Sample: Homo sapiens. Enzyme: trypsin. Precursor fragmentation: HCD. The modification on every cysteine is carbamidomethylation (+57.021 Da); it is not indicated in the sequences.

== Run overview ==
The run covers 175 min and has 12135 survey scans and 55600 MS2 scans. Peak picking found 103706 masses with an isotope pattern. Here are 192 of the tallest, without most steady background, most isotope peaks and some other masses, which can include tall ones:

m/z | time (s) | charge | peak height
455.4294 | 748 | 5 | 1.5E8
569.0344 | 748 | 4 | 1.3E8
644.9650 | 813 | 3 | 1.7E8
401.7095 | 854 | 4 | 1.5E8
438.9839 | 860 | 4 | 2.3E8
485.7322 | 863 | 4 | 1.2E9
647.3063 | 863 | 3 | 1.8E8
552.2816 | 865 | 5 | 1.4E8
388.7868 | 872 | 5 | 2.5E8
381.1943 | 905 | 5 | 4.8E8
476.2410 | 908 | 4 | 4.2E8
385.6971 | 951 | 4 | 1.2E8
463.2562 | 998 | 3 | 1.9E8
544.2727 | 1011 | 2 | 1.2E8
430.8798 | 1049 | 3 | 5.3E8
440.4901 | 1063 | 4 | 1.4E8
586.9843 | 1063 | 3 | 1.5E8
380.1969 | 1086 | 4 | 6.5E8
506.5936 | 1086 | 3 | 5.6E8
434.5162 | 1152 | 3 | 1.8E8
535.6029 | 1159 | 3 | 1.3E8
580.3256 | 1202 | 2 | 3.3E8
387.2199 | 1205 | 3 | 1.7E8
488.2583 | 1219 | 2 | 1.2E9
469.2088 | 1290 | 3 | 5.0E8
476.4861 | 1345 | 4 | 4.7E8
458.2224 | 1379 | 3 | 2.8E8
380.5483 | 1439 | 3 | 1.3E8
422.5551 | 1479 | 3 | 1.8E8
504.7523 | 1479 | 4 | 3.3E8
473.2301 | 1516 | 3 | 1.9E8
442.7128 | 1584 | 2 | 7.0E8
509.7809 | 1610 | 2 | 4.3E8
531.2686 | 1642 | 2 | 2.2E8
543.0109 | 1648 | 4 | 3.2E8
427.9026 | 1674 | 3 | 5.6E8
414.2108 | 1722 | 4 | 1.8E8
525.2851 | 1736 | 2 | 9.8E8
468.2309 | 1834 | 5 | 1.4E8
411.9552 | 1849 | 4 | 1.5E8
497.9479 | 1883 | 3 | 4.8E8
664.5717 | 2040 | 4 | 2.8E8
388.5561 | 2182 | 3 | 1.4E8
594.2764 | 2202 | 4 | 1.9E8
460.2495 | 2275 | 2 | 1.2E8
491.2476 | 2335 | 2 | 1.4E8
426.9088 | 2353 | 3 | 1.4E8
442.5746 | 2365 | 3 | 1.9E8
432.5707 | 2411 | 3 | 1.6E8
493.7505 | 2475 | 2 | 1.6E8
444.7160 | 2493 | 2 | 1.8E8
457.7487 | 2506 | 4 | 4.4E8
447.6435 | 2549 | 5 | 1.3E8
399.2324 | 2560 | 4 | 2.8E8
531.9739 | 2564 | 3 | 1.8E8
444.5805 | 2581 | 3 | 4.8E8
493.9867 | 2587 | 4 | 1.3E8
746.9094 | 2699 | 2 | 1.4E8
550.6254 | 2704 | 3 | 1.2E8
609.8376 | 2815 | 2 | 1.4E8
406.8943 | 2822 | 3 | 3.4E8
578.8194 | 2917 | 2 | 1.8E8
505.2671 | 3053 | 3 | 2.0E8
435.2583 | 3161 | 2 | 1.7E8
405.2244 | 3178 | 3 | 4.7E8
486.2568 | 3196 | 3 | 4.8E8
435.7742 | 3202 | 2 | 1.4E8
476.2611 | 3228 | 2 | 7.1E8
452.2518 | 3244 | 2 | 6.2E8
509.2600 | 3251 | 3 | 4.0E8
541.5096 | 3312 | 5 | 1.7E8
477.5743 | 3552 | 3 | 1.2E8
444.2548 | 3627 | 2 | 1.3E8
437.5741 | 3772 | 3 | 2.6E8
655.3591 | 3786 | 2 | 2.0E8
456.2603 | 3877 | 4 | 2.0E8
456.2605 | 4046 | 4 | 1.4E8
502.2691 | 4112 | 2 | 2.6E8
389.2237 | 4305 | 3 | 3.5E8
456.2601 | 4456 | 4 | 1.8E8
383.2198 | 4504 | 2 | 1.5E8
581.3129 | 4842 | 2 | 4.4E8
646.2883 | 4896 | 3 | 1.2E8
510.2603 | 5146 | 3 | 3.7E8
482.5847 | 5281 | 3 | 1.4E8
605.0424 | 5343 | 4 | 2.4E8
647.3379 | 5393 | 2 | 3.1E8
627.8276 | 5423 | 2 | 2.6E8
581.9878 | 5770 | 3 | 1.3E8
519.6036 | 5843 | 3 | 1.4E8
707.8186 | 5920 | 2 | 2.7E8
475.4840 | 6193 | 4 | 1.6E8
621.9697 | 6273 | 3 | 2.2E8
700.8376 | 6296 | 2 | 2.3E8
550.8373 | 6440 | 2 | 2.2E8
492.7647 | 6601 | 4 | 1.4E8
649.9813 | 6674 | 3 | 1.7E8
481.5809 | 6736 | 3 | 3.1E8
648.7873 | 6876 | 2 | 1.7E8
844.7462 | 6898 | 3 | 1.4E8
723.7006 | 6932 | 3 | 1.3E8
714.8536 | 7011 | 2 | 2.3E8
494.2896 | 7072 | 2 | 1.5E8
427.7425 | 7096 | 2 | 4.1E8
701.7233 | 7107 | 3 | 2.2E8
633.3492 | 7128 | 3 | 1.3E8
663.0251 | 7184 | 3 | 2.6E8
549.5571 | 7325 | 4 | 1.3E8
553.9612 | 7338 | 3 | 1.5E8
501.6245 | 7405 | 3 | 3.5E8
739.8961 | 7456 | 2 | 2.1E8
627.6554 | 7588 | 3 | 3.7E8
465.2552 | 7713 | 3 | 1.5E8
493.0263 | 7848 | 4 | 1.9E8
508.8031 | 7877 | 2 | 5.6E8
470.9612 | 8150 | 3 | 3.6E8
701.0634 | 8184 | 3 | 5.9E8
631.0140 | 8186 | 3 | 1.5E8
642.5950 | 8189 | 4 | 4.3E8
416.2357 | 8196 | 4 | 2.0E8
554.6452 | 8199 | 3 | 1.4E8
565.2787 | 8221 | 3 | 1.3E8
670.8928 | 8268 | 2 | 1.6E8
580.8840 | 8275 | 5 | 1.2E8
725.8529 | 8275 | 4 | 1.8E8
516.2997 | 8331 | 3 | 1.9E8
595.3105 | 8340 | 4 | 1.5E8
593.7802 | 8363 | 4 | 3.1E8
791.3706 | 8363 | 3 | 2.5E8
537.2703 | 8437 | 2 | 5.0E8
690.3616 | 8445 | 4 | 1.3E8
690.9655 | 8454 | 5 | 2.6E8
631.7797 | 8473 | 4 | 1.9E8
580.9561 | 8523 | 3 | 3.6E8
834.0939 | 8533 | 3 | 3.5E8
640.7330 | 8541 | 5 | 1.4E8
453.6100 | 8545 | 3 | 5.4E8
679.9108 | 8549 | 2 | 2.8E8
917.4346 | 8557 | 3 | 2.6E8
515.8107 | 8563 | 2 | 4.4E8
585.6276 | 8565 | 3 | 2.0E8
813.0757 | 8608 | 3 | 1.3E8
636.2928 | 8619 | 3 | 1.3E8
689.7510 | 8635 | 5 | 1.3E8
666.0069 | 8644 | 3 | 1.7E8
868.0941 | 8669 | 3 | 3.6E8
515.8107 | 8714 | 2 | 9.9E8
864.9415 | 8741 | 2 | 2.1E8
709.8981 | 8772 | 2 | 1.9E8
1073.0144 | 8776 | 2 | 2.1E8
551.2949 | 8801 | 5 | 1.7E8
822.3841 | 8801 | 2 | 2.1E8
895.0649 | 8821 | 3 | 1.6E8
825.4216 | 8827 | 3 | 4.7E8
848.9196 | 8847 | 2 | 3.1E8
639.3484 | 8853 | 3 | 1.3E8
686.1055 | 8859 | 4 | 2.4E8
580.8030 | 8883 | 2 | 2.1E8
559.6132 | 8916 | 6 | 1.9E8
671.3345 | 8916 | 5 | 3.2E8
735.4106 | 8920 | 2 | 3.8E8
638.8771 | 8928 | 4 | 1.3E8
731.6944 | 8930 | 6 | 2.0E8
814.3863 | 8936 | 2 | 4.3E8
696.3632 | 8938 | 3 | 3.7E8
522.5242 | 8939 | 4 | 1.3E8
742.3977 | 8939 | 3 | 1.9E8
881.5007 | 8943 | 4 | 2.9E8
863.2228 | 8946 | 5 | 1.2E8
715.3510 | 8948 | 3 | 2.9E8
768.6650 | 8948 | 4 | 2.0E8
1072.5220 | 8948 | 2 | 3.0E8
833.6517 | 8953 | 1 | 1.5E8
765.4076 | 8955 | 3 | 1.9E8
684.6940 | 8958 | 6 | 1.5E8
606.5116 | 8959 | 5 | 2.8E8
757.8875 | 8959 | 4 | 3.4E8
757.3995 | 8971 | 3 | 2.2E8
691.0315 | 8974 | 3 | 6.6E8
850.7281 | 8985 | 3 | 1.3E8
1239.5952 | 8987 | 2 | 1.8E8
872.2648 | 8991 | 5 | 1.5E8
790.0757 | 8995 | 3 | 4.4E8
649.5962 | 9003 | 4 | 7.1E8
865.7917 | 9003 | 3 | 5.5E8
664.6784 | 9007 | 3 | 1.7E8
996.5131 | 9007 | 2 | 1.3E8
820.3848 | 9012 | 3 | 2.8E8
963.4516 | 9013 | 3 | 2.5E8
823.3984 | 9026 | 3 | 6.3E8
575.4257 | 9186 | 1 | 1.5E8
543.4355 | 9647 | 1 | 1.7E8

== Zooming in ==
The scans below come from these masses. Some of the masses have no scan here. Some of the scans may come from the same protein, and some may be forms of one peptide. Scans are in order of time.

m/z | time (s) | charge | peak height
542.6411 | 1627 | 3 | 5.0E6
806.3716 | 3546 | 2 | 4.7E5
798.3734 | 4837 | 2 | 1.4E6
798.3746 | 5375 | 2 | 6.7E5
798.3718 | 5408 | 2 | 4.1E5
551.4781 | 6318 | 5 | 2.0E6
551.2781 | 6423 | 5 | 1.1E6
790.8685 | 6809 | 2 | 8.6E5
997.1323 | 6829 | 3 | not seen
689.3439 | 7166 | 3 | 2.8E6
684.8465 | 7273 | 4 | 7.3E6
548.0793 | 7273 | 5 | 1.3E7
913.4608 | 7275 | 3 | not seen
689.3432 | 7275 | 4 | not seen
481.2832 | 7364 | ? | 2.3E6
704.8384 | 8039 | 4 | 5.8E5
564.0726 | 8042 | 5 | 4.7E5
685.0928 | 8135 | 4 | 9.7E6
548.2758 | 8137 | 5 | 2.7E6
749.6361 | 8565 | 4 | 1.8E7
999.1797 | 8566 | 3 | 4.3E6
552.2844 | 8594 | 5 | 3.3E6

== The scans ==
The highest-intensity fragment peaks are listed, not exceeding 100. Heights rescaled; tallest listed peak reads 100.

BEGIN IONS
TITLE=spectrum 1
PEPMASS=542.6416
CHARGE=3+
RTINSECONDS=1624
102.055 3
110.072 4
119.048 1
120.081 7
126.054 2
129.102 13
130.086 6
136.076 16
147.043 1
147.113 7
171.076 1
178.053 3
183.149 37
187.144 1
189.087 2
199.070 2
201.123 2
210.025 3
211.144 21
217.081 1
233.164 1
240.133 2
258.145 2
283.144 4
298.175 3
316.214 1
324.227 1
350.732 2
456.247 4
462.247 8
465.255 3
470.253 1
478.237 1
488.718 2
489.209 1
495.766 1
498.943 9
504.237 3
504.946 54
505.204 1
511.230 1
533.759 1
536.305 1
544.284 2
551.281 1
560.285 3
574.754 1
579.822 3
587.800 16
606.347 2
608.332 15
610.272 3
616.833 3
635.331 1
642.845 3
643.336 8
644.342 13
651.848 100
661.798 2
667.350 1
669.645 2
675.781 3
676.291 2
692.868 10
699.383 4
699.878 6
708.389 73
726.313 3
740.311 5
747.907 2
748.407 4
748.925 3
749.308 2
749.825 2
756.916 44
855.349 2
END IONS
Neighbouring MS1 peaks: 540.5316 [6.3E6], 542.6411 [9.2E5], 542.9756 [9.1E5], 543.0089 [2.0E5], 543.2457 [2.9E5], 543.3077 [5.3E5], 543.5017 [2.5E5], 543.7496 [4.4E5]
Top hit: IPLSGSNQEIRRQK
Confidence in the match: 99%
Lower-ranked matches: n/a
From: Ermin (ERMN, Q8TAM6)
Assigned peaks:
immonium E: 102.055
y1-H2O: 129.102
y1-NH3: 130.086
y1: 147.113
a2: 183.149
int(LS): 201.123
b2: 211.144
y2-NH3: 258.145
int(PLS): 298.175
b3: 324.227
y5²⁺: 350.732
y13³⁺: 504.946
y8²⁺: 536.305
y9²⁺: 579.822
y10²⁺: 608.332
y11-H2O²⁺: 642.845
y11-NH3²⁺: 643.336
y11²⁺: 651.848
y12-H2O²⁺: 699.383
y12-NH3²⁺: 699.878
y12²⁺: 708.389
y13-H2O²⁺: 747.907
y13-NH3²⁺: 748.407
y13²⁺: 756.916

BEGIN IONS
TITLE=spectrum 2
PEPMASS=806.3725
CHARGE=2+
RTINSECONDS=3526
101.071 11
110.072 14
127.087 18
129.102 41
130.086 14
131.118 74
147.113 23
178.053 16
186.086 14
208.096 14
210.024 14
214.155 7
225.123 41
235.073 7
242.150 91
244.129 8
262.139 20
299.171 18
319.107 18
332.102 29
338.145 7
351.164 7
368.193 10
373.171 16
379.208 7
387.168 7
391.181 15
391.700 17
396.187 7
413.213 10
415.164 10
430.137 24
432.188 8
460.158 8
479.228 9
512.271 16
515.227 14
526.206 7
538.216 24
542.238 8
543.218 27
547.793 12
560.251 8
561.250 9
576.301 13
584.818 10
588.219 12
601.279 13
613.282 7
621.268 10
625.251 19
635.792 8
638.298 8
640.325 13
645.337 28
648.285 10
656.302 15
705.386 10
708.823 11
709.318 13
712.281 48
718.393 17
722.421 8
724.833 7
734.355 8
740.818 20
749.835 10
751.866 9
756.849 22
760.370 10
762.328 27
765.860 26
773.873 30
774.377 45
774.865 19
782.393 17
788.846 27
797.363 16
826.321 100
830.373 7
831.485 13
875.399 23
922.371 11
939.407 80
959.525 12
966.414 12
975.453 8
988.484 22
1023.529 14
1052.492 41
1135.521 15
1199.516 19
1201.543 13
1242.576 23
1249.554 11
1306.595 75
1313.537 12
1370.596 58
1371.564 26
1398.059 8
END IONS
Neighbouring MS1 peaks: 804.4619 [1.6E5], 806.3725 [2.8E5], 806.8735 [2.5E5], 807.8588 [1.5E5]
Top hit: LQGNM(+15.99)LLNSSM(+15.99)EDK
Confidence in the match: 99%
Lower-ranked matches: n/a
From: Ermin (ERMN, Q8TAM6)
Assigned peaks:
immonium Q: 101.071
y1-H2O: 129.102
y1-NH3: 130.086
y1: 147.113
int(QG): 186.086
a2: 214.155
b2-NH3: 225.123
int(SM(+15.99)): 235.073
b2: 242.150
y2-H2O: 244.129
y2: 262.139
b3: 299.171
int(GNM(+15.99)): 319.107
y3-H2O: 373.171
y3: 391.181
b4-NH3: 396.187
b4: 413.213
int(GNM(+15.99)L): 432.188
y4: 538.216
b5-H2O: 542.238
b5-NH3: 543.218
b5: 560.251
y5-CH4SO: 561.250
y5: 625.251
y11-H2O²⁺: 648.285
b6-NH3: 656.302
y6: 712.281
b7-CH4SO: 722.421
y13-H2O²⁺: 740.818
y13²⁺: 749.835
y7-CH4SO: 762.328
precursor-H2O²⁺: 797.363
y7: 826.321
y8-NH3: 922.371
y8: 939.407
y9: 1052.492
y10-CH4SO: 1135.521
y10: 1199.516
y12-CH4SO: 1306.595
y12: 1370.596

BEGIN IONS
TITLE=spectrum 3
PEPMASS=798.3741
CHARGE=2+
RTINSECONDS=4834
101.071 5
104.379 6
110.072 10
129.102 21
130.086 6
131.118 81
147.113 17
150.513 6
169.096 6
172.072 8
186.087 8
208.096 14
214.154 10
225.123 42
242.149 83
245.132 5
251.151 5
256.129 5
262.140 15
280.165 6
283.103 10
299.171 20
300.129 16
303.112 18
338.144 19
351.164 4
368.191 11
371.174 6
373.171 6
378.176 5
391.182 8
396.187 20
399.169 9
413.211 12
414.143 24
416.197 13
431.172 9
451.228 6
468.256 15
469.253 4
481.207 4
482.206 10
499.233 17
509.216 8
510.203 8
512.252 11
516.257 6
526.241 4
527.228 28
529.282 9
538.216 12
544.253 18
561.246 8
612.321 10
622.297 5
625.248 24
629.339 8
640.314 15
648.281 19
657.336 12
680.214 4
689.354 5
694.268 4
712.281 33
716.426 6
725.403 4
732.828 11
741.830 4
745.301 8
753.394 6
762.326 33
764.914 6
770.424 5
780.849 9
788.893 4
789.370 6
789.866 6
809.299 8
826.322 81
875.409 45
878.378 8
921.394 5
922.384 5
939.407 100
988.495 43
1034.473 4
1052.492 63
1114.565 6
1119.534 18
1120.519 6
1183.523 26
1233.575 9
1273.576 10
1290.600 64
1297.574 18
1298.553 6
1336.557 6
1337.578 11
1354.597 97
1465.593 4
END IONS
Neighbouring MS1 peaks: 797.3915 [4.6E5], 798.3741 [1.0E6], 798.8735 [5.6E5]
Against scan 2, this peptide measures about 16.00 Da lighter. Recurring here: scan 2's y2, y3, y4, y5, y6, y7, y8 and y9. Shifted by that mass, divided by the ion's charge: scan 2's b5 to 544.253, y10 to 1183.523, y12 to 1354.597, y13²⁺ to 741.830.
Top hit: LQGNMLLNSSM(+15.99)EDK
Confidence in the match: 99%
Lower-ranked matches: n/a
From: Ermin (ERMN, Q8TAM6)
Assigned peaks:
immonium Q: 101.071
y1-H2O: 129.102
y1-NH3: 130.086
y1: 147.113
int(GN): 172.072
int(QG): 186.087
a2: 214.154
b2-NH3: 225.123
b2: 242.149
int(ML): 245.132
y2: 262.140
b3: 299.171
int(QGN): 300.129
int(GNM): 303.112
y3-H2O: 373.171
y3: 391.182
b4-NH3: 396.187
b4: 413.211
int(GNML): 416.197
int(QGNM): 431.172
a5: 516.257
b5-H2O: 526.241
b5-NH3: 527.228
y4: 538.216
b5: 544.253
y5: 625.248
a6: 629.339
b6-NH3: 640.314
y6-CH4SO: 648.281
b6: 657.336
y6-H2O: 694.268
y6: 712.281
y13-H2O²⁺: 732.828
y13²⁺: 741.830
b7-NH3: 753.394
y7-CH4SO: 762.326
b7: 770.424
precursor-H2O²⁺: 789.370
precursor-NH3²⁺: 789.866
y7-NH3: 809.299
y7: 826.322
y8-CH4SO: 875.409
y8-H2O: 921.394
y8-NH3: 922.384
y8: 939.407
y9-CH4SO: 988.495
y9-H2O: 1034.473
y9: 1052.492
y10-CH4SO: 1119.534
y10: 1183.523
y11-CH4SO: 1233.575
y12-CH4SO: 1290.600
y11: 1297.574
y12-NH3: 1337.578
y12: 1354.597

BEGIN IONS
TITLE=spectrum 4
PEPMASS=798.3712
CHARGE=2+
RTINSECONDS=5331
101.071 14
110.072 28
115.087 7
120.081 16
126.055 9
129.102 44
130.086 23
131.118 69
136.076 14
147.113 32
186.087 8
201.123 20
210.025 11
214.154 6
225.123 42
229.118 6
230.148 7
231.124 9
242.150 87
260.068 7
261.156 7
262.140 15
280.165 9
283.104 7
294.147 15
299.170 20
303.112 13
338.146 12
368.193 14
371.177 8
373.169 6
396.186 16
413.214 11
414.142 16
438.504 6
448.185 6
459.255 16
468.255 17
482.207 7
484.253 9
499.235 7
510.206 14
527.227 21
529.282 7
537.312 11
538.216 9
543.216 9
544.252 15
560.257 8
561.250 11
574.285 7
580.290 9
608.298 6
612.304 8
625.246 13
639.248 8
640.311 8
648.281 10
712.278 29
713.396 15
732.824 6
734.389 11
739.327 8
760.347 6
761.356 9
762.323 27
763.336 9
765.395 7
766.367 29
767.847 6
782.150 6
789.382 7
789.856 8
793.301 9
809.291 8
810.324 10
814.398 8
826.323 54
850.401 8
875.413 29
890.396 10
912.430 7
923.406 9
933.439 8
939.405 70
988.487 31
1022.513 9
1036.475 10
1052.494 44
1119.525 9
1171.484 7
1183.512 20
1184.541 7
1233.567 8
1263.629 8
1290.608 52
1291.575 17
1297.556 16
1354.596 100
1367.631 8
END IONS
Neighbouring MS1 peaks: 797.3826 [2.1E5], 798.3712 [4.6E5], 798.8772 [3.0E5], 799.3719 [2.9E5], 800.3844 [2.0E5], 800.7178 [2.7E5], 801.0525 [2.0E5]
The same precursor as scan 3, but 8 min later. Recurring here: that scan's y2, y4, y5, y6, y7, y8, y9 and y12.
Top hit: LQGNMLLNSSM(+15.99)EDK
Confidence in the match: 99%
Lower-ranked matches: n/a
From: Ermin (ERMN, Q8TAM6)
Assigned peaks:
immonium Q: 101.071
y1-H2O: 129.102
y1-NH3: 130.086
y1: 147.113
int(QG): 186.087
a2: 214.154
b2-NH3: 225.123
b2: 242.150
y2: 262.140
b3: 299.170
int(GNM): 303.112
y3-H2O: 373.169
b4-NH3: 396.186
b4: 413.214
b5-NH3: 527.227
y4: 538.216
b5: 544.252
y5-CH4SO: 561.250
y5: 625.246
b6-NH3: 640.311
y6-CH4SO: 648.281
y6: 712.278
y13-H2O²⁺: 732.824
y7-CH4SO: 762.323
precursor-NH3²⁺: 789.856
y7-NH3: 809.291
y7: 826.323
y8-CH4SO: 875.413
y8: 939.405
y9-CH4SO: 988.487
y9: 1052.494
y12: 1354.596

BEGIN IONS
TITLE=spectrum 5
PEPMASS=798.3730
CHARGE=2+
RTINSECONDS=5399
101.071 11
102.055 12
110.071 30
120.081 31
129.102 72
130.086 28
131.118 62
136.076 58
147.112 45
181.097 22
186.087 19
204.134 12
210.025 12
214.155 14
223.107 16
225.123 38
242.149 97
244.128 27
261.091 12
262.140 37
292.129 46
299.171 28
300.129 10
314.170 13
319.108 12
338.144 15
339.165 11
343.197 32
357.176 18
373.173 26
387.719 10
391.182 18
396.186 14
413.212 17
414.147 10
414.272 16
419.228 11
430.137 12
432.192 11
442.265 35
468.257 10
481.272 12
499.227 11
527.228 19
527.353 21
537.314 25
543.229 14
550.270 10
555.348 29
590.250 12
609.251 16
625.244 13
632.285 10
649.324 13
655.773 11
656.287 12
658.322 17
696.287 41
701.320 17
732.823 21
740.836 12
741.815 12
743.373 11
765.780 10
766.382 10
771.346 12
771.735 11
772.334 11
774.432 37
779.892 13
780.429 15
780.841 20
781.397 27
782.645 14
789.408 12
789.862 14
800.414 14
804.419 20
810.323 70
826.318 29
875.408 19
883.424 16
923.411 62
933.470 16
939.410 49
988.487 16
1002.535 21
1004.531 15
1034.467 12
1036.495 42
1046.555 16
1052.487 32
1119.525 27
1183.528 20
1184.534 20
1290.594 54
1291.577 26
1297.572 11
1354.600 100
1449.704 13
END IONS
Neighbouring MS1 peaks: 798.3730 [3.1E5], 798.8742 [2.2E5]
The same precursor as scan 3, but 9 min later. A modification may sit on another residue here, which would move the fragments between the two sites. The peaks in common include that scan's b3, b4, y1, y2, y3, y10, y11 and y12.
Top hit: LQGNM(+15.99)LLNSSMEDK
Confidence in the match: 99%
Lower-ranked matches: n/a
From: Ermin (ERMN, Q8TAM6)
Assigned peaks:
immonium Q: 101.071
immonium E: 102.055
y1-H2O: 129.102
y1-NH3: 130.086
y1: 147.112
a2: 214.155
b2-NH3: 225.123
b2: 242.149
y2-H2O: 244.128
y2: 262.140
b3: 299.171
int(QGN): 300.129
int(GNM(+15.99)): 319.108
y3-H2O: 373.173
y3: 391.182
b4-NH3: 396.186
b4: 413.212
int(GNM(+15.99)L): 432.192
y5: 609.251
y6: 696.287
y13-H2O²⁺: 732.823
precursor-NH3²⁺: 789.862
y7: 810.323
b8-NH3: 883.424
y8: 923.411
y9: 1036.495
y10-CH4SO: 1119.525
y10: 1183.528
y10 M+1: 1184.534
y12-CH4SO: 1290.594
y11: 1297.572
y12: 1354.600

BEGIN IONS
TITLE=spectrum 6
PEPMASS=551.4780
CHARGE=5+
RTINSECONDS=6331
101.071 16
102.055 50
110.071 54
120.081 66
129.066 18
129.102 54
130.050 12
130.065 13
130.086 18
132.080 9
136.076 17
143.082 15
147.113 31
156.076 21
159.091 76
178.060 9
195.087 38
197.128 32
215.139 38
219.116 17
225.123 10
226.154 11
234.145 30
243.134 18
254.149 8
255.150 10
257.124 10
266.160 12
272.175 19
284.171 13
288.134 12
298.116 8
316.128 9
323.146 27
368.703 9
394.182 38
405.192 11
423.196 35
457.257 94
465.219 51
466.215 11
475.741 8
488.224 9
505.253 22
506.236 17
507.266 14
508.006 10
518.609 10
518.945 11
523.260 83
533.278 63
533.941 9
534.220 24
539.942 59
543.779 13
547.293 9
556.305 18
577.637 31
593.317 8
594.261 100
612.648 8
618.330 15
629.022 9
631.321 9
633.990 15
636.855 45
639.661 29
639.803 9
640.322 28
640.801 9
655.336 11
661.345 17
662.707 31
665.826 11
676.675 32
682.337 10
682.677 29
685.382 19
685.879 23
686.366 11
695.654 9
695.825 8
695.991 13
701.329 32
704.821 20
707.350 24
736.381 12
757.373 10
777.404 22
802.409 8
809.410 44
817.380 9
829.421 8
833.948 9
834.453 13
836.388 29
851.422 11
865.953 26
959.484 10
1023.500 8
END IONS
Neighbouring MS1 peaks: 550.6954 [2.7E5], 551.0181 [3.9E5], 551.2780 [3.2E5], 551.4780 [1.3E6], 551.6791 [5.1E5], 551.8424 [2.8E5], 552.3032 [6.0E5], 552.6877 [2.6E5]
Top hit: GHQAAEIEWLGFRKPSQADM(+15.99)LHSK with an M+1 precursor
Confidence in the match: 95%
Lower-ranked matches: n/a
From: Ermin (ERMN, Q8TAM6)
Assigned peaks:
immonium Q: 101.071
immonium E: 102.055
immonium H: 110.071
immonium F: 120.081
y1-H2O: 129.102
y1-NH3: 130.086
y1: 147.113
immonium W: 159.091
b2: 195.087
y2: 234.145
b3: 323.146
b4: 394.182
b5: 465.219
y14³⁺: 539.942
y15³⁺: 577.637
b6: 594.261
y5: 631.321
y16³⁺: 639.661
y17³⁺: 682.677
b7: 707.350
y14²⁺: 809.410
y7: 817.380
y15-CH4SO²⁺: 833.948
y15-CH4SO²⁺ M+1: 834.453
b8: 836.388
y15²⁺: 865.953
b17-H2O²⁺: 959.484

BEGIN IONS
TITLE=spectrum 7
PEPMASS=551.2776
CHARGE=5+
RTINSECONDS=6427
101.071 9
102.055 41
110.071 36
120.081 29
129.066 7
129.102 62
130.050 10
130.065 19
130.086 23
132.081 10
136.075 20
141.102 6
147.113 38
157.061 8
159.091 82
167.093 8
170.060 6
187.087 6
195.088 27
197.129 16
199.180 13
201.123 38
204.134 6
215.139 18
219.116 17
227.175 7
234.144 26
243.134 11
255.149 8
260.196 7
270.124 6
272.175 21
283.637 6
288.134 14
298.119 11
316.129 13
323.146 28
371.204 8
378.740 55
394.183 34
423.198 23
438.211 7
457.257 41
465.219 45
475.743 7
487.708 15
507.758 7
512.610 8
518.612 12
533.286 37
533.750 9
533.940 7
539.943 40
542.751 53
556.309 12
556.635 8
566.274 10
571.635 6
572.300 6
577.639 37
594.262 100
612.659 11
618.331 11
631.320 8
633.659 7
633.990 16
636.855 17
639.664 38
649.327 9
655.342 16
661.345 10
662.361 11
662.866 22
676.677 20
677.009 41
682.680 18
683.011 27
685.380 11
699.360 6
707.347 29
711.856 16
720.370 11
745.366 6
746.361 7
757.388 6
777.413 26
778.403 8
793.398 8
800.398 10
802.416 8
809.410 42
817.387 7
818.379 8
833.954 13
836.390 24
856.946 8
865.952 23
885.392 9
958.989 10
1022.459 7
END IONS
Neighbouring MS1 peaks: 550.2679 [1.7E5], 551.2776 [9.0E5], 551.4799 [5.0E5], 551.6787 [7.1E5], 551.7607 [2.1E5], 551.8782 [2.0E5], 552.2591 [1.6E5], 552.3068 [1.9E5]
Top hit: GHQAAEIEWLGFRKPSQADM(+15.99)LHSK
Confidence in the match: 99%
Lower-ranked matches: n/a
From: Ermin (ERMN, Q8TAM6)
Assigned peaks:
immonium Q: 101.071
immonium E: 102.055
immonium H: 110.071
immonium F: 120.081
y1-H2O: 129.102
y1-NH3: 130.086
y1: 147.113
immonium W: 159.091
a2: 167.093
b2: 195.088
int(EI-CO): 215.139
y2: 234.144
int(EI): 243.134
int(EW-CO): 288.134
int(EW-H2O): 298.119
int(EW): 316.129
b3: 323.146
y3: 371.204
b4: 394.183
b5: 465.219
y14³⁺: 539.943
y15³⁺: 577.639
b6: 594.262
y5: 631.320
y16³⁺: 639.664
y17³⁺: 682.680
y17³⁺ M+1: 683.011
b7: 707.347
y18³⁺: 720.370
y14-CH4SO²⁺: 777.413
y14-H2O²⁺: 800.398
y14²⁺: 809.410
y7: 817.387
b8-H2O: 818.379
y15-CH4SO²⁺: 833.954
b8: 836.390
y15-H2O²⁺: 856.946
y15²⁺: 865.952
y16²⁺: 958.989
b9: 1022.459

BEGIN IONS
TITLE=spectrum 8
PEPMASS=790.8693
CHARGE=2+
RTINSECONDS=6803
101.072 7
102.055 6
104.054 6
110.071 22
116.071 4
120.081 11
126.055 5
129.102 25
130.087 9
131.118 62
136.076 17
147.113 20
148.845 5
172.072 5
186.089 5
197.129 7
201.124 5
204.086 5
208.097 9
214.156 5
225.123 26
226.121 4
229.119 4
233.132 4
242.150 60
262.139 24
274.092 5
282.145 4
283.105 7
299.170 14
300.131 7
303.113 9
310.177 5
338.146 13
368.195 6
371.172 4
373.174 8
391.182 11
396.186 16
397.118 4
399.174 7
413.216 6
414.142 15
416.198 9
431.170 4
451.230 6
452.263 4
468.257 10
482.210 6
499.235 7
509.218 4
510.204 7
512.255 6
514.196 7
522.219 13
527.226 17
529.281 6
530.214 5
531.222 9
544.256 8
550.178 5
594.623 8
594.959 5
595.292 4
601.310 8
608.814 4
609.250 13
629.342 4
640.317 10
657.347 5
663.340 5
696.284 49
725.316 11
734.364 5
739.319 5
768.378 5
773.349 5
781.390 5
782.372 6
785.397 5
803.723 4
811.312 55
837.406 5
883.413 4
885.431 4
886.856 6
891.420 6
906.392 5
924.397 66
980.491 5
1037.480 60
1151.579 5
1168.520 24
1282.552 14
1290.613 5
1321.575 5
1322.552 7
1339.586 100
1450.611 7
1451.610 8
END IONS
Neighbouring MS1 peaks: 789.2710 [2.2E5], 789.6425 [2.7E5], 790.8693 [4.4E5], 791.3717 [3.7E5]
Compared with scan 4, the neutral mass is about 15.00 Da lighter. Recurring here: scan 4's b2, b3, b4, b5, y1 and y2. Shifted by that mass: scan 4's y7 to 811.312, y8 to 924.397, y9 to 1037.480, y12 to 1339.586.
Top hit: LQGNMLLN(+0.98)SSMEDK
Confidence in the match: 99%
Lower-ranked matches: n/a
From: Ermin (ERMN, Q8TAM6)
Assigned peaks:
immonium Q: 101.072
immonium E: 102.055
immonium M: 104.054
y1-H2O: 129.102
y1-NH3: 130.087
y1: 147.113
int(GN): 172.072
int(QG): 186.089
int(LN(+0.98)-CO): 201.124
a2: 214.156
b2-NH3: 225.123
int(LN(+0.98)): 229.119
b2: 242.150
y2: 262.139
b3-NH3: 282.145
b3: 299.170
int(QGN): 300.131
int(GNM): 303.113
y3-H2O: 373.174
y3: 391.182
b4-NH3: 396.186
b4: 413.216
int(GNML): 416.198
int(QGNM): 431.170
y4: 522.219
b5-NH3: 527.226
b5: 544.256
y5: 609.250
b6-NH3: 640.317
y6: 696.284
y13-H2O²⁺: 725.316
y7: 811.312
y8-H2O: 906.392
y8: 924.397
y9: 1037.480
y10: 1168.520
y11: 1282.552
y12-H2O: 1321.575
y12-NH3: 1322.552
y12: 1339.586
y13-NH3: 1450.611
y13-NH3 M+1: 1451.610

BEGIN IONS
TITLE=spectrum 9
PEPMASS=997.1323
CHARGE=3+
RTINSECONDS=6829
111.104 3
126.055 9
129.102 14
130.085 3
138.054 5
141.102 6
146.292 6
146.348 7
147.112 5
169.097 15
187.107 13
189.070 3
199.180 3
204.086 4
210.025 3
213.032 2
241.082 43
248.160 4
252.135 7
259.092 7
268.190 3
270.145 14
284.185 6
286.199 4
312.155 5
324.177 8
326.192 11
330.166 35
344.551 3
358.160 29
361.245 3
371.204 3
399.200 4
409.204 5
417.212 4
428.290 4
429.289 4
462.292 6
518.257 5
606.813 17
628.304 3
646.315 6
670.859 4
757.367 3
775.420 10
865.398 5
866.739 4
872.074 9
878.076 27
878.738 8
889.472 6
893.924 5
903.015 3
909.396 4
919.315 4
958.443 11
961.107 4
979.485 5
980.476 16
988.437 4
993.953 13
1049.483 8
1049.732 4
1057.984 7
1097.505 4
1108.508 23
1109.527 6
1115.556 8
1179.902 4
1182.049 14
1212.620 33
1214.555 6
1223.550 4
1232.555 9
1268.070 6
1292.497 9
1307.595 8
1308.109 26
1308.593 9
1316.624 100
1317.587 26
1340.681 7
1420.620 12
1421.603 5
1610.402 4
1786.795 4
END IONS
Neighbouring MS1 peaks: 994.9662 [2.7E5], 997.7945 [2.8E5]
Top hit: (+42.01)-TDVPATFTQAECNGDKPPENGQQTITK
Confidence in the match: 99%
Lower-ranked matches: n/a
From: Ermin (ERMN, Q8TAM6)
Assigned peaks:
y1-H2O: 129.102
y1-NH3: 130.085
int(PA-CO): 141.102
y1: 147.112
int(PA): 169.097
b2-H2O: 241.082
y2: 248.160
int(PAT-H2O): 252.135
b2: 259.092
int(PAT): 270.145
int(DVP): 312.155
a3: 330.166
b3: 358.160
y3: 361.245
int(PATF): 417.212
y4: 462.292
int(PATFT): 518.257
y11²⁺: 606.813
int(PATFTQ): 646.315
y12²⁺: 670.859
y7: 775.420
y24³⁺: 878.076
y8: 889.472
y16²⁺: 893.924
y17²⁺: 958.443
y18²⁺: 993.953
y19-NH3²⁺: 1049.483
y19²⁺: 1057.984
y20²⁺: 1108.508
y10: 1115.556
y21²⁺: 1182.049
y11: 1212.620
y22-H2O²⁺: 1223.550
y22²⁺: 1232.555
y23²⁺: 1268.070
y24-H2O²⁺: 1307.595
y24-NH3²⁺: 1308.109
y24²⁺: 1316.624

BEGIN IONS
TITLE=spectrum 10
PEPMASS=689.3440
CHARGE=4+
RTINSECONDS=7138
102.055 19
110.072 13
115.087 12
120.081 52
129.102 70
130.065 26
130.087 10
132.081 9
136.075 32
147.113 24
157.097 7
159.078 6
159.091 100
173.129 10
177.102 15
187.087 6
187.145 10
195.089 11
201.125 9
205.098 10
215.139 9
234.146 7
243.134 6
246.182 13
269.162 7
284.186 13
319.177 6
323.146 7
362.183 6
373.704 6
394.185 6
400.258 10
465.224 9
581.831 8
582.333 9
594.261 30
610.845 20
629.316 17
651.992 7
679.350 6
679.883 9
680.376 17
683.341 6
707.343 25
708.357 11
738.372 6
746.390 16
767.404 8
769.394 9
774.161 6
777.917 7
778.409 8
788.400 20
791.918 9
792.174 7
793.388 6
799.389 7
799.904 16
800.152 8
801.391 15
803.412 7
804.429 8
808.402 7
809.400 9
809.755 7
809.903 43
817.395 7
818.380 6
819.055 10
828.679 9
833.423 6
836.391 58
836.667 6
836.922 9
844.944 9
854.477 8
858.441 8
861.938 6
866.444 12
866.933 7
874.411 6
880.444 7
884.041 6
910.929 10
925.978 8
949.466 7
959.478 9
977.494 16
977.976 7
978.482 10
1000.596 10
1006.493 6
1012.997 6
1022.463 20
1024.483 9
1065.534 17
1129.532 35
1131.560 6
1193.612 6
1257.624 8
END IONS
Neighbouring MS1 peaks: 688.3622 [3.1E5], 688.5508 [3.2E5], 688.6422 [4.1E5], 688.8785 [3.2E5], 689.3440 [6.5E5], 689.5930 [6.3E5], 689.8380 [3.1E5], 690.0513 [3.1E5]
Top hit: GHQAAEIEWLGFRKPSQ(+0.98)ADM(+15.99)LHSK with an M+1 precursor
Confidence in the match: 45%
Lower-ranked matches: GHQAAEIEWLGFRKP(+15.99)SQADMLHSK with an M+2 precursor, probability 25%; GHQAAEIEWLGFRKPSQADM(+15.99)LHSK with an M+2 precursor, probability 20%
From: Ermin (ERMN, Q8TAM6)
Assigned peaks (best match):
immonium E: 102.055
immonium H: 110.072
immonium F: 120.081
y1-H2O: 129.102
y1-NH3: 130.087
y1: 147.113
immonium W: 159.091
y3-H2O²⁺: 177.102
b2: 195.089
y2: 234.146
b3: 323.146
b4: 394.185
b5: 465.224
b6: 594.261
a7: 679.350
b7: 707.343
b19³⁺: 708.357
y7-H2O: 799.389
y14-NH3²⁺: 801.391
b14-H2O²⁺: 803.412
y14²⁺: 809.903
y7: 817.395
b8-H2O: 818.380
b8: 836.391
y15²⁺: 866.444
y16²⁺: 959.478
b9: 1022.463

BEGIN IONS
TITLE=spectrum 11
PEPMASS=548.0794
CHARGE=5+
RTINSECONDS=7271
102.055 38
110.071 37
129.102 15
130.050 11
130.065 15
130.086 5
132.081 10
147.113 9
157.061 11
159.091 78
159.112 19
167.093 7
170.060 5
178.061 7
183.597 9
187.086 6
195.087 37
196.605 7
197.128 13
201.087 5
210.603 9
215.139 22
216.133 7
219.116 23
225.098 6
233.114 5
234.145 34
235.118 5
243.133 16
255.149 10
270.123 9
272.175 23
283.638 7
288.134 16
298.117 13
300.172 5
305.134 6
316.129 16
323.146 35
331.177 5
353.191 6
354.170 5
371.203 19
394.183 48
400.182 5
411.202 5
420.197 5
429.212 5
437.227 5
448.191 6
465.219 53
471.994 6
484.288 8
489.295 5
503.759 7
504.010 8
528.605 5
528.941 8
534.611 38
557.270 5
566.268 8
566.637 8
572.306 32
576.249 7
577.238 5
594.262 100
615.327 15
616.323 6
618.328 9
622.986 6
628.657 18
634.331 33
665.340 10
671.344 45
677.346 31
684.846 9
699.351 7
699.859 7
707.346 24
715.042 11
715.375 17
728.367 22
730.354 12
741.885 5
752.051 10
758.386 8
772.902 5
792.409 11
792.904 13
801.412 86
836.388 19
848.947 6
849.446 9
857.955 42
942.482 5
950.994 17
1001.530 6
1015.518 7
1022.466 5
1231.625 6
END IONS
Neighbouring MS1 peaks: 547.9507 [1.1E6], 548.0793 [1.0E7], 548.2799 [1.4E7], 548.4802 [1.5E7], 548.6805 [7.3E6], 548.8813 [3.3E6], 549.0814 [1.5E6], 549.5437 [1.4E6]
Compared with scan 7, this peptide measures about 15.99 Da lighter. Shared peaks include that scan's b5, b6, b7, b8, b9, y1, y2 and y3. Moved by the same mass, divided by the ion's charge: scan 7's y5 to 615.327, y14²⁺ to 801.412, y14³⁺ to 534.611, y15²⁺ to 857.955, y15³⁺ to 572.306.
Top hit: GHQAAEIEWLGFRKPSQADMLHSK
Confidence in the match: 99%
Lower-ranked matches: n/a
From: Ermin (ERMN, Q8TAM6)
Assigned peaks:
immonium E: 102.055
immonium H: 110.071
y1-H2O: 129.102
y1-NH3: 130.086
y1: 147.113
immonium W: 159.091
a2: 167.093
b2: 195.087
int(AE): 201.087
int(EI-CO): 215.139
y2-H2O: 216.133
int(HS): 225.098
b5²⁺: 233.114
y2: 234.145
int(EI): 243.133
int(WL-CO): 272.175
int(EW-CO): 288.134
int(EW-H2O): 298.117
int(WL): 300.172
b3-H2O: 305.134
int(EW): 316.129
b3: 323.146
y3-H2O: 353.191
y3: 371.203
b4: 394.183
int(QAAE): 400.182
int(IEW-H2O): 411.202
int(IEW): 429.212
a5: 437.227
b5-NH3: 448.191
b5: 465.219
y4: 484.288
int(GFRK): 489.295
y14³⁺: 534.611
y10²⁺: 557.270
a6: 566.268
y15³⁺: 572.306
b6-H2O: 576.249
b6-NH3: 577.238
b6: 594.262
y5: 615.327
y16³⁺: 634.331
y17³⁺: 677.346
precursor⁴⁺: 684.846
b7: 707.346
y18³⁺: 715.042
y18³⁺ M+1: 715.375
y6: 730.354
y13²⁺: 772.902
y14-H2O²⁺: 792.409
y14-NH3²⁺: 792.904
y14²⁺: 801.412
b8: 836.388
y15-H2O²⁺: 848.947
y15-NH3²⁺: 849.446
y15²⁺: 857.955
y16-NH3²⁺: 942.482
y16²⁺: 950.994
y17²⁺: 1015.518
b9: 1022.466

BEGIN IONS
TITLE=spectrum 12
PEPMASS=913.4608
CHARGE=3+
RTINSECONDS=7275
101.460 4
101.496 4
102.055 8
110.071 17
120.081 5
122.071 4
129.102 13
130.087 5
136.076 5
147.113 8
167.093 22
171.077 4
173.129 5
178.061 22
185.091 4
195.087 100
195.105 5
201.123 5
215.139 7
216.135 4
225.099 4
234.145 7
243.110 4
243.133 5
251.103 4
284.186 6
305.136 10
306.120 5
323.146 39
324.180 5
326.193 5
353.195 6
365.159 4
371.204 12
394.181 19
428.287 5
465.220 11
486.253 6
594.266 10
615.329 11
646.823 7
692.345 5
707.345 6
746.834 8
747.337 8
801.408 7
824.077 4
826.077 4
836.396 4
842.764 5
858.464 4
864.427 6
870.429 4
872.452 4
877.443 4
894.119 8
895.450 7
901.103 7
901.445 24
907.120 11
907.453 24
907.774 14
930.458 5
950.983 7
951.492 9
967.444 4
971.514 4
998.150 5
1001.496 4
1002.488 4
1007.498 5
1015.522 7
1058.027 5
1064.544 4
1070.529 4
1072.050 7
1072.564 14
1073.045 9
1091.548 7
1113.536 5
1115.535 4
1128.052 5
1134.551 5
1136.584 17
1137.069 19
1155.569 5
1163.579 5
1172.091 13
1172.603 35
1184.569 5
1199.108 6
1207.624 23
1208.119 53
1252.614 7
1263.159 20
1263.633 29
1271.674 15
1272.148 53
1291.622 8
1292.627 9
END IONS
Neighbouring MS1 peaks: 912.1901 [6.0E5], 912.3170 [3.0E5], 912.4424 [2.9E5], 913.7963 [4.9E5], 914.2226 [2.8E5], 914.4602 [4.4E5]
Top hit: GHQAAEIEWLGFRKPSQADMLHSK with an M+2 precursor
Confidence in the match: 99%
Lower-ranked matches: n/a
From: Ermin (ERMN, Q8TAM6)
Assigned peaks:
immonium E: 102.055
immonium H: 110.071
immonium F: 120.081
y1-H2O: 129.102
y1-NH3: 130.087
y1: 147.113
a2: 167.093
int(PS): 185.091
b2: 195.087
int(EI-CO): 215.139
y2-H2O: 216.135
int(HS): 225.099
y2: 234.145
int(EI): 243.133
b3-H2O: 305.136
b3-NH3: 306.120
b3: 323.146
y3-H2O: 353.195
y3: 371.204
b4: 394.181
b5: 465.220
b6: 594.266
y5: 615.329
b7: 707.345
y7: 801.408
b8: 836.396
b16-H2O²⁺: 895.450
precursor-NH3³⁺: 907.120
precursor-NH3³⁺ M+1: 907.453
y16²⁺: 950.983
y16²⁺ M+1: 951.492
y17²⁺: 1015.522
y18²⁺: 1072.050
y10: 1113.536
y19-NH3²⁺: 1128.052
y19²⁺: 1136.584
y20-NH3²⁺: 1163.579
y20²⁺: 1172.091
y20²⁺ M+1: 1172.603
y21-NH3²⁺: 1199.108
y21²⁺: 1207.624
y21²⁺ M+1: 1208.119
y22-NH3²⁺: 1263.159

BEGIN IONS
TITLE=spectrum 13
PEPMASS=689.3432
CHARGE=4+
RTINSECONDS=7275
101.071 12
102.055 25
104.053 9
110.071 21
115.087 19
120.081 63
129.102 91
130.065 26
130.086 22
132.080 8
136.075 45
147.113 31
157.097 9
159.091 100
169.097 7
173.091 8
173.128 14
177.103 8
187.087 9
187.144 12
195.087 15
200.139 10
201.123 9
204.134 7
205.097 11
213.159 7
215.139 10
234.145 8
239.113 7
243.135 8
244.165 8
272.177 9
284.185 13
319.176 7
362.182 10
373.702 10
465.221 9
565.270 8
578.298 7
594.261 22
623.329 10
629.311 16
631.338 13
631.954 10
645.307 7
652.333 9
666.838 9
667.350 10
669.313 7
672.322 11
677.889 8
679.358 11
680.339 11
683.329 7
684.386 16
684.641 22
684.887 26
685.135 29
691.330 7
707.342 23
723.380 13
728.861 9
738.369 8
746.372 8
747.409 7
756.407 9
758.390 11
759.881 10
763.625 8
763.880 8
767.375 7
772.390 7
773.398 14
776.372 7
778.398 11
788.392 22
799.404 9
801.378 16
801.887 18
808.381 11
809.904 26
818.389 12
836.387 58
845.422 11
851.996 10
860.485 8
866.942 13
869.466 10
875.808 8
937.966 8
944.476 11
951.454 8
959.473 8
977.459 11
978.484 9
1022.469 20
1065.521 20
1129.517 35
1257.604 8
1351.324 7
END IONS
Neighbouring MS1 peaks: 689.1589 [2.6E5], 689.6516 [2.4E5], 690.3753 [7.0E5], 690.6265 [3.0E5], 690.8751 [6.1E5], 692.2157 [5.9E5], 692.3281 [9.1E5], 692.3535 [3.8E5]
Top hit: GHQAAEIEWLGFRKPSQ(+0.98)ADM(+15.99)LHSK with an M+1 precursor
Confidence in the match: 30%
Lower-ranked matches: GHQAAEIEWLGFRKP(+15.99)SQADMLHSK with an M+2 precursor, probability 30%; GHQAAEIEWLGFRKPSQADM(+15.99)LHSK with an M+2 precursor, probability 30%
From: Ermin (ERMN, Q8TAM6)
Assigned peaks (best match):
immonium Q: 101.071
immonium E: 102.055
immonium M: 104.053
immonium H: 110.071
immonium F: 120.081
y1-H2O: 129.102
y1-NH3: 130.086
y1: 147.113
immonium W: 159.091
y3-H2O²⁺: 177.103
b2: 195.087
y2: 234.145
b5: 465.221
b6: 594.261
b7: 707.342
y13-H2O²⁺: 772.390
y14²⁺: 809.904
b8: 836.387
y16²⁺: 959.473
b9: 1022.469

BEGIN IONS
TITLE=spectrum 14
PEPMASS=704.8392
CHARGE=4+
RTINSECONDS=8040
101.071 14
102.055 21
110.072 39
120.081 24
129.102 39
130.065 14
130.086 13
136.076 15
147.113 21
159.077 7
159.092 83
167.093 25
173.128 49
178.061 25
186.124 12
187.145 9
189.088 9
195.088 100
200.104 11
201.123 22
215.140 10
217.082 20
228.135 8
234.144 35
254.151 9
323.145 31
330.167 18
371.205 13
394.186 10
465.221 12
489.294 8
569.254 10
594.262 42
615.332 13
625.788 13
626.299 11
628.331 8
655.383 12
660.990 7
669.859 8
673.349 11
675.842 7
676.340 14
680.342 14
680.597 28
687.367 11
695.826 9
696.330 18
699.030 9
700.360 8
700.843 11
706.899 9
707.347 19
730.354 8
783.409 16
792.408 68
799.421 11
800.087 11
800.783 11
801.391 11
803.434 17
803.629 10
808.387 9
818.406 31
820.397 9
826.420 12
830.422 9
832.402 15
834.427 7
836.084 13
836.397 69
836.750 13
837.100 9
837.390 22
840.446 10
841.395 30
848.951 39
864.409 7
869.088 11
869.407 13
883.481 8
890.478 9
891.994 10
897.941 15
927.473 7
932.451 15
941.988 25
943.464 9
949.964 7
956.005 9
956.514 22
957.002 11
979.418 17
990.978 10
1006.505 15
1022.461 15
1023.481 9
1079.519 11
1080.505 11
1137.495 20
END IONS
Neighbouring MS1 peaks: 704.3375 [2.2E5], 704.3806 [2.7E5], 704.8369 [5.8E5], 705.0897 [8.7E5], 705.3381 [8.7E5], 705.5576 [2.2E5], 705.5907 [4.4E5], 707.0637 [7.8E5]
Against scan 11, the neutral mass is about 79.97 Da heavier. The peaks in common include scan 11's b7, b8, b9, y1, y2, y3, y5 and y6. Moved by the same mass, divided by the ion's charge: that scan's y14²⁺ to 841.395, y15²⁺ to 897.941, y16²⁺ to 990.978, y16³⁺ to 660.990.
Top hit: GHQAAEIEWLGFRKPS(+79.97)QADMLHSK
Confidence in the match: 85%
Lower-ranked matches: n/a
From: Ermin (ERMN, Q8TAM6)
Assigned peaks:
immonium Q: 101.071
immonium E: 102.055
immonium H: 110.072
immonium F: 120.081
y1-H2O: 129.102
y1-NH3: 130.086
y1: 147.113
immonium W: 159.092
a2: 167.093
b2: 195.088
int(QA): 200.104
y2: 234.144
b3: 323.145
y3: 371.205
b4: 394.186
b5: 465.221
int(GFRK): 489.294
b6: 594.262
y5: 615.332
y16³⁺: 660.990
precursor-H3PO4⁴⁺: 680.342
precursor-H3PO4⁴⁺ M+1: 680.597
b18³⁺: 696.330
b7: 707.347
y6: 730.354
y14-H3PO4²⁺: 792.408
y7: 801.391
y20³⁺: 808.387
y14-H2O²⁺: 832.402
b8: 836.397
y14²⁺: 841.395
y15-H3PO4²⁺: 848.951
y15²⁺: 897.941
y16-H3PO4²⁺: 941.988
y16²⁺: 990.978
y17-H3PO4²⁺: 1006.505
b9: 1022.461

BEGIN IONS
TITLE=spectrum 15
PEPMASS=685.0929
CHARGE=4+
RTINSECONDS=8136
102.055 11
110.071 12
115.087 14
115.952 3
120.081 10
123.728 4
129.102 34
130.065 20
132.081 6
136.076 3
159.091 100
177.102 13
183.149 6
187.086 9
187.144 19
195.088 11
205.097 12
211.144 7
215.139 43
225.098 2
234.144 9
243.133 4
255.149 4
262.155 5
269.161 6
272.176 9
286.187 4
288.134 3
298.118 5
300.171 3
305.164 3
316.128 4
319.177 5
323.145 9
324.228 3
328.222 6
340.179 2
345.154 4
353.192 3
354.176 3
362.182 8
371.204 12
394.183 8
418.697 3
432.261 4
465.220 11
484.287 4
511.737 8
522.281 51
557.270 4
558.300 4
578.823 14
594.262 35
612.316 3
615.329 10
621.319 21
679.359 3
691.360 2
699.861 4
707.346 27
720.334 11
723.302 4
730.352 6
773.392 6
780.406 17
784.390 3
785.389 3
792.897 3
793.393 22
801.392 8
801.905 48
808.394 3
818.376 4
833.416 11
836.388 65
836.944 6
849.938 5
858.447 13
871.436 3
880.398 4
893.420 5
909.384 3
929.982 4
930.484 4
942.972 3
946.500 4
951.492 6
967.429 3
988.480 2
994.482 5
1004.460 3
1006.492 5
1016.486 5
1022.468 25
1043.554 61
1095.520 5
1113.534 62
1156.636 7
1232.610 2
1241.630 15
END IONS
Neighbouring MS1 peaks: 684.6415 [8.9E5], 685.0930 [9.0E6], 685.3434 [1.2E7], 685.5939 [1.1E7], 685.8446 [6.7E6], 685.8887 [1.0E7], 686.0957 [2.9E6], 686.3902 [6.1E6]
Relative to scan 11, this peptide measures about 0.98 Da heavier. The peaks in common include scan 11's b8, b9, y2, y3, y4, y5, y6 and y10²⁺. Moved by the same mass, divided by the ion's charge: scan 11's y13²⁺ to 773.392, y14²⁺ to 801.905, y15²⁺ to 858.447, y16²⁺ to 951.492.
Top hit: GHQAAEIEWLGFR(+0.98)KPSQADMLHSK
Confidence in the match: 90%
Lower-ranked matches: n/a
From: Ermin (ERMN, Q8TAM6)
Assigned peaks:
immonium E: 102.055
immonium H: 110.071
immonium F: 120.081
y1-H2O: 129.102
immonium W: 159.091
y3-H2O²⁺: 177.102
b2: 195.088
int(GF): 205.097
int(EI-CO): 215.139
int(HS): 225.098
y2: 234.144
int(EI): 243.133
int(WL-CO): 272.176
int(R(+0.98)K): 286.187
int(EW-CO): 288.134
int(EW-H2O): 298.118
int(WL): 300.171
int(EW): 316.128
b3: 323.145
y3-H2O: 353.192
b7²⁺: 354.176
int(GFR(+0.98)): 362.182
y3: 371.204
b4: 394.183
b8²⁺: 418.697
b5: 465.220
y4: 484.287
b9²⁺: 511.737
y10²⁺: 557.270
b6: 594.262
y11-H2O²⁺: 612.316
y5: 615.329
y11²⁺: 621.319
y12²⁺: 699.861
b7: 707.346
y6: 730.352
y13²⁺: 773.392
y14-H2O²⁺: 792.897
y14-NH3²⁺: 793.393
y7: 801.392
y14²⁺: 801.905
a8: 808.394
b8-H2O: 818.376
b8: 836.388
y15-NH3²⁺: 849.938
y15²⁺: 858.447
y16-NH3²⁺: 942.972
y16²⁺: 951.492
b9-H2O: 1004.460
y9: 1016.486
b9: 1022.468
y10-H2O: 1095.520
y10: 1113.534
y11: 1241.630

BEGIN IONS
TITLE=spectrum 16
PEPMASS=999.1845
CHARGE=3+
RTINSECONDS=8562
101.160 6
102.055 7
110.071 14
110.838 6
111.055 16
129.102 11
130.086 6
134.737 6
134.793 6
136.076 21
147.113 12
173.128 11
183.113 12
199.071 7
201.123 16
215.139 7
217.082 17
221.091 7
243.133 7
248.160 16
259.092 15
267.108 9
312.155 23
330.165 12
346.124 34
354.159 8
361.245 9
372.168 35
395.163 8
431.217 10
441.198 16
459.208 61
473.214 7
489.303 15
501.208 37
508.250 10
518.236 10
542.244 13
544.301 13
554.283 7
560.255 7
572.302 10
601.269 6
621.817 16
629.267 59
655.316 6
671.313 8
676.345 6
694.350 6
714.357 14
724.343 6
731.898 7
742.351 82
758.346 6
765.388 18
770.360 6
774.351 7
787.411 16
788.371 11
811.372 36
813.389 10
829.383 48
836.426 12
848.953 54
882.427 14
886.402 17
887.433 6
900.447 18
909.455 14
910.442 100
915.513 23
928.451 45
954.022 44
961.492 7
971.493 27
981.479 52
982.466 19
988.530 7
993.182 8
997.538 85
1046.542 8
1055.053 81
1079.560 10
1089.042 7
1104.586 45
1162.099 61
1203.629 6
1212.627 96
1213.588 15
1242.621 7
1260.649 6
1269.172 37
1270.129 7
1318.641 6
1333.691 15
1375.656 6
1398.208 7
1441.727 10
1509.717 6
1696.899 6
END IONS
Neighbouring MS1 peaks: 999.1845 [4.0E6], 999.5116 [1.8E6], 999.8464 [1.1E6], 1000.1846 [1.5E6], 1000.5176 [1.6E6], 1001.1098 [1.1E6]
Top hit: ISEELTDVDSPLPHYRVEPSLEGALTK
Confidence in the match: 99%
Lower-ranked matches: n/a
From: Ermin (ERMN, Q8TAM6)
Assigned peaks:
immonium E: 102.055
immonium H: 110.071
y1-H2O: 129.102
y1-NH3: 130.086
immonium Y: 136.076
y1: 147.113
a2: 173.128
b2-H2O: 183.113
int(SE-H2O): 199.071
b2: 201.123
int(LT): 215.139
int(SE): 217.082
int(EL): 243.133
y2: 248.160
int(EE): 259.092
b3-H2O: 312.155
b3: 330.165
int(SEE): 346.124
y3: 361.245
a4: 431.217
b4-H2O: 441.198
b4: 459.208
y5: 489.303
b5-H2O: 554.283
y13²⁺: 731.898
b7-H2O: 770.360
b7: 788.371
y15²⁺: 848.953
b8: 887.433
y9: 915.513
y17²⁺: 954.022
y18-H2O²⁺: 988.530
precursor-H2O³⁺: 993.182
y18²⁺: 997.538
y19-NH3²⁺: 1046.542
y19²⁺: 1055.053
y20²⁺: 1104.586
y21²⁺: 1162.099
y22²⁺: 1212.627
y23-NH3²⁺: 1260.649
y23²⁺: 1269.172
y24²⁺: 1333.691
y25²⁺: 1398.208
y26²⁺: 1441.727
y15: 1696.899

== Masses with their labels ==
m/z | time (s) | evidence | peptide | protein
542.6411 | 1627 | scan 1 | IPLSGSNQEIRRQK | ERMN
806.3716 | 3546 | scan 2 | LQGNM(+15.99)LLNSSM(+15.99)EDK | ERMN
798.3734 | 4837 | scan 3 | LQGNMLLNSSM(+15.99)EDK | ERMN
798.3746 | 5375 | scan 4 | LQGNMLLNSSM(+15.99)EDK | ERMN
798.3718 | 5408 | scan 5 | LQGNM(+15.99)LLNSSMEDK | ERMN
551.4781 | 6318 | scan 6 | GHQAAEIEWLGFRKPSQADM(+15.99)LHSK with an M+1 precursor | ERMN
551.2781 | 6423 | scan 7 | GHQAAEIEWLGFRKPSQADM(+15.99)LHSK | ERMN
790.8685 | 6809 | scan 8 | LQGNMLLN(+0.98)SSMEDK | ERMN
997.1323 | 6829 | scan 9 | (+42.01)-TDVPATFTQAECNGDKPPENGQQTITK | ERMN
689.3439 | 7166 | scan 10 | GHQAAEIEWLGFRKPSQ(+0.98)ADM(+15.99)LHSK with an M+1 precursor (modification uncertain) | ERMN
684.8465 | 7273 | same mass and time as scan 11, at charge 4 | GHQAAEIEWLGFRKPSQADMLHSK | ERMN
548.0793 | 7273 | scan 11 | GHQAAEIEWLGFRKPSQADMLHSK | ERMN
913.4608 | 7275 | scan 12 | GHQAAEIEWLGFRKPSQADMLHSK with an M+2 precursor | ERMN
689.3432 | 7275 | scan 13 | GHQAAEIEWLGFRKPSQ(+0.98)ADM(+15.99)LHSK with an M+1 precursor (modification uncertain) | ERMN
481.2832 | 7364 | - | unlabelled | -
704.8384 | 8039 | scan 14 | GHQAAEIEWLGFRKPS(+79.97)QADMLHSK | ERMN
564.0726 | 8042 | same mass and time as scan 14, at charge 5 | GHQAAEIEWLGFRKPS(+79.97)QADMLHSK | ERMN
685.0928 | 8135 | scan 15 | GHQAAEIEWLGFR(+0.98)KPSQADMLHSK | ERMN
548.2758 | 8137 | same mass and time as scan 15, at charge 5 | GHQAAEIEWLGFR(+0.98)KPSQADMLHSK | ERMN
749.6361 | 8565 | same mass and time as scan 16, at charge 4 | ISEELTDVDSPLPHYRVEPSLEGALTK | ERMN
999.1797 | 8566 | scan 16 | ISEELTDVDSPLPHYRVEPSLEGALTK | ERMN
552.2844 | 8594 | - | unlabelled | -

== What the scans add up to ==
- Scans 1, 2, 3, 4, 5, 6, 7, 8, 9, 10, 11, 12, 13, 14, 15 and 16: 5 peptides of Ermin (ERMN, Q8TAM6). These scans cover residues 2-55, 64-77, 118-131 and 151-174 of its 284 residues.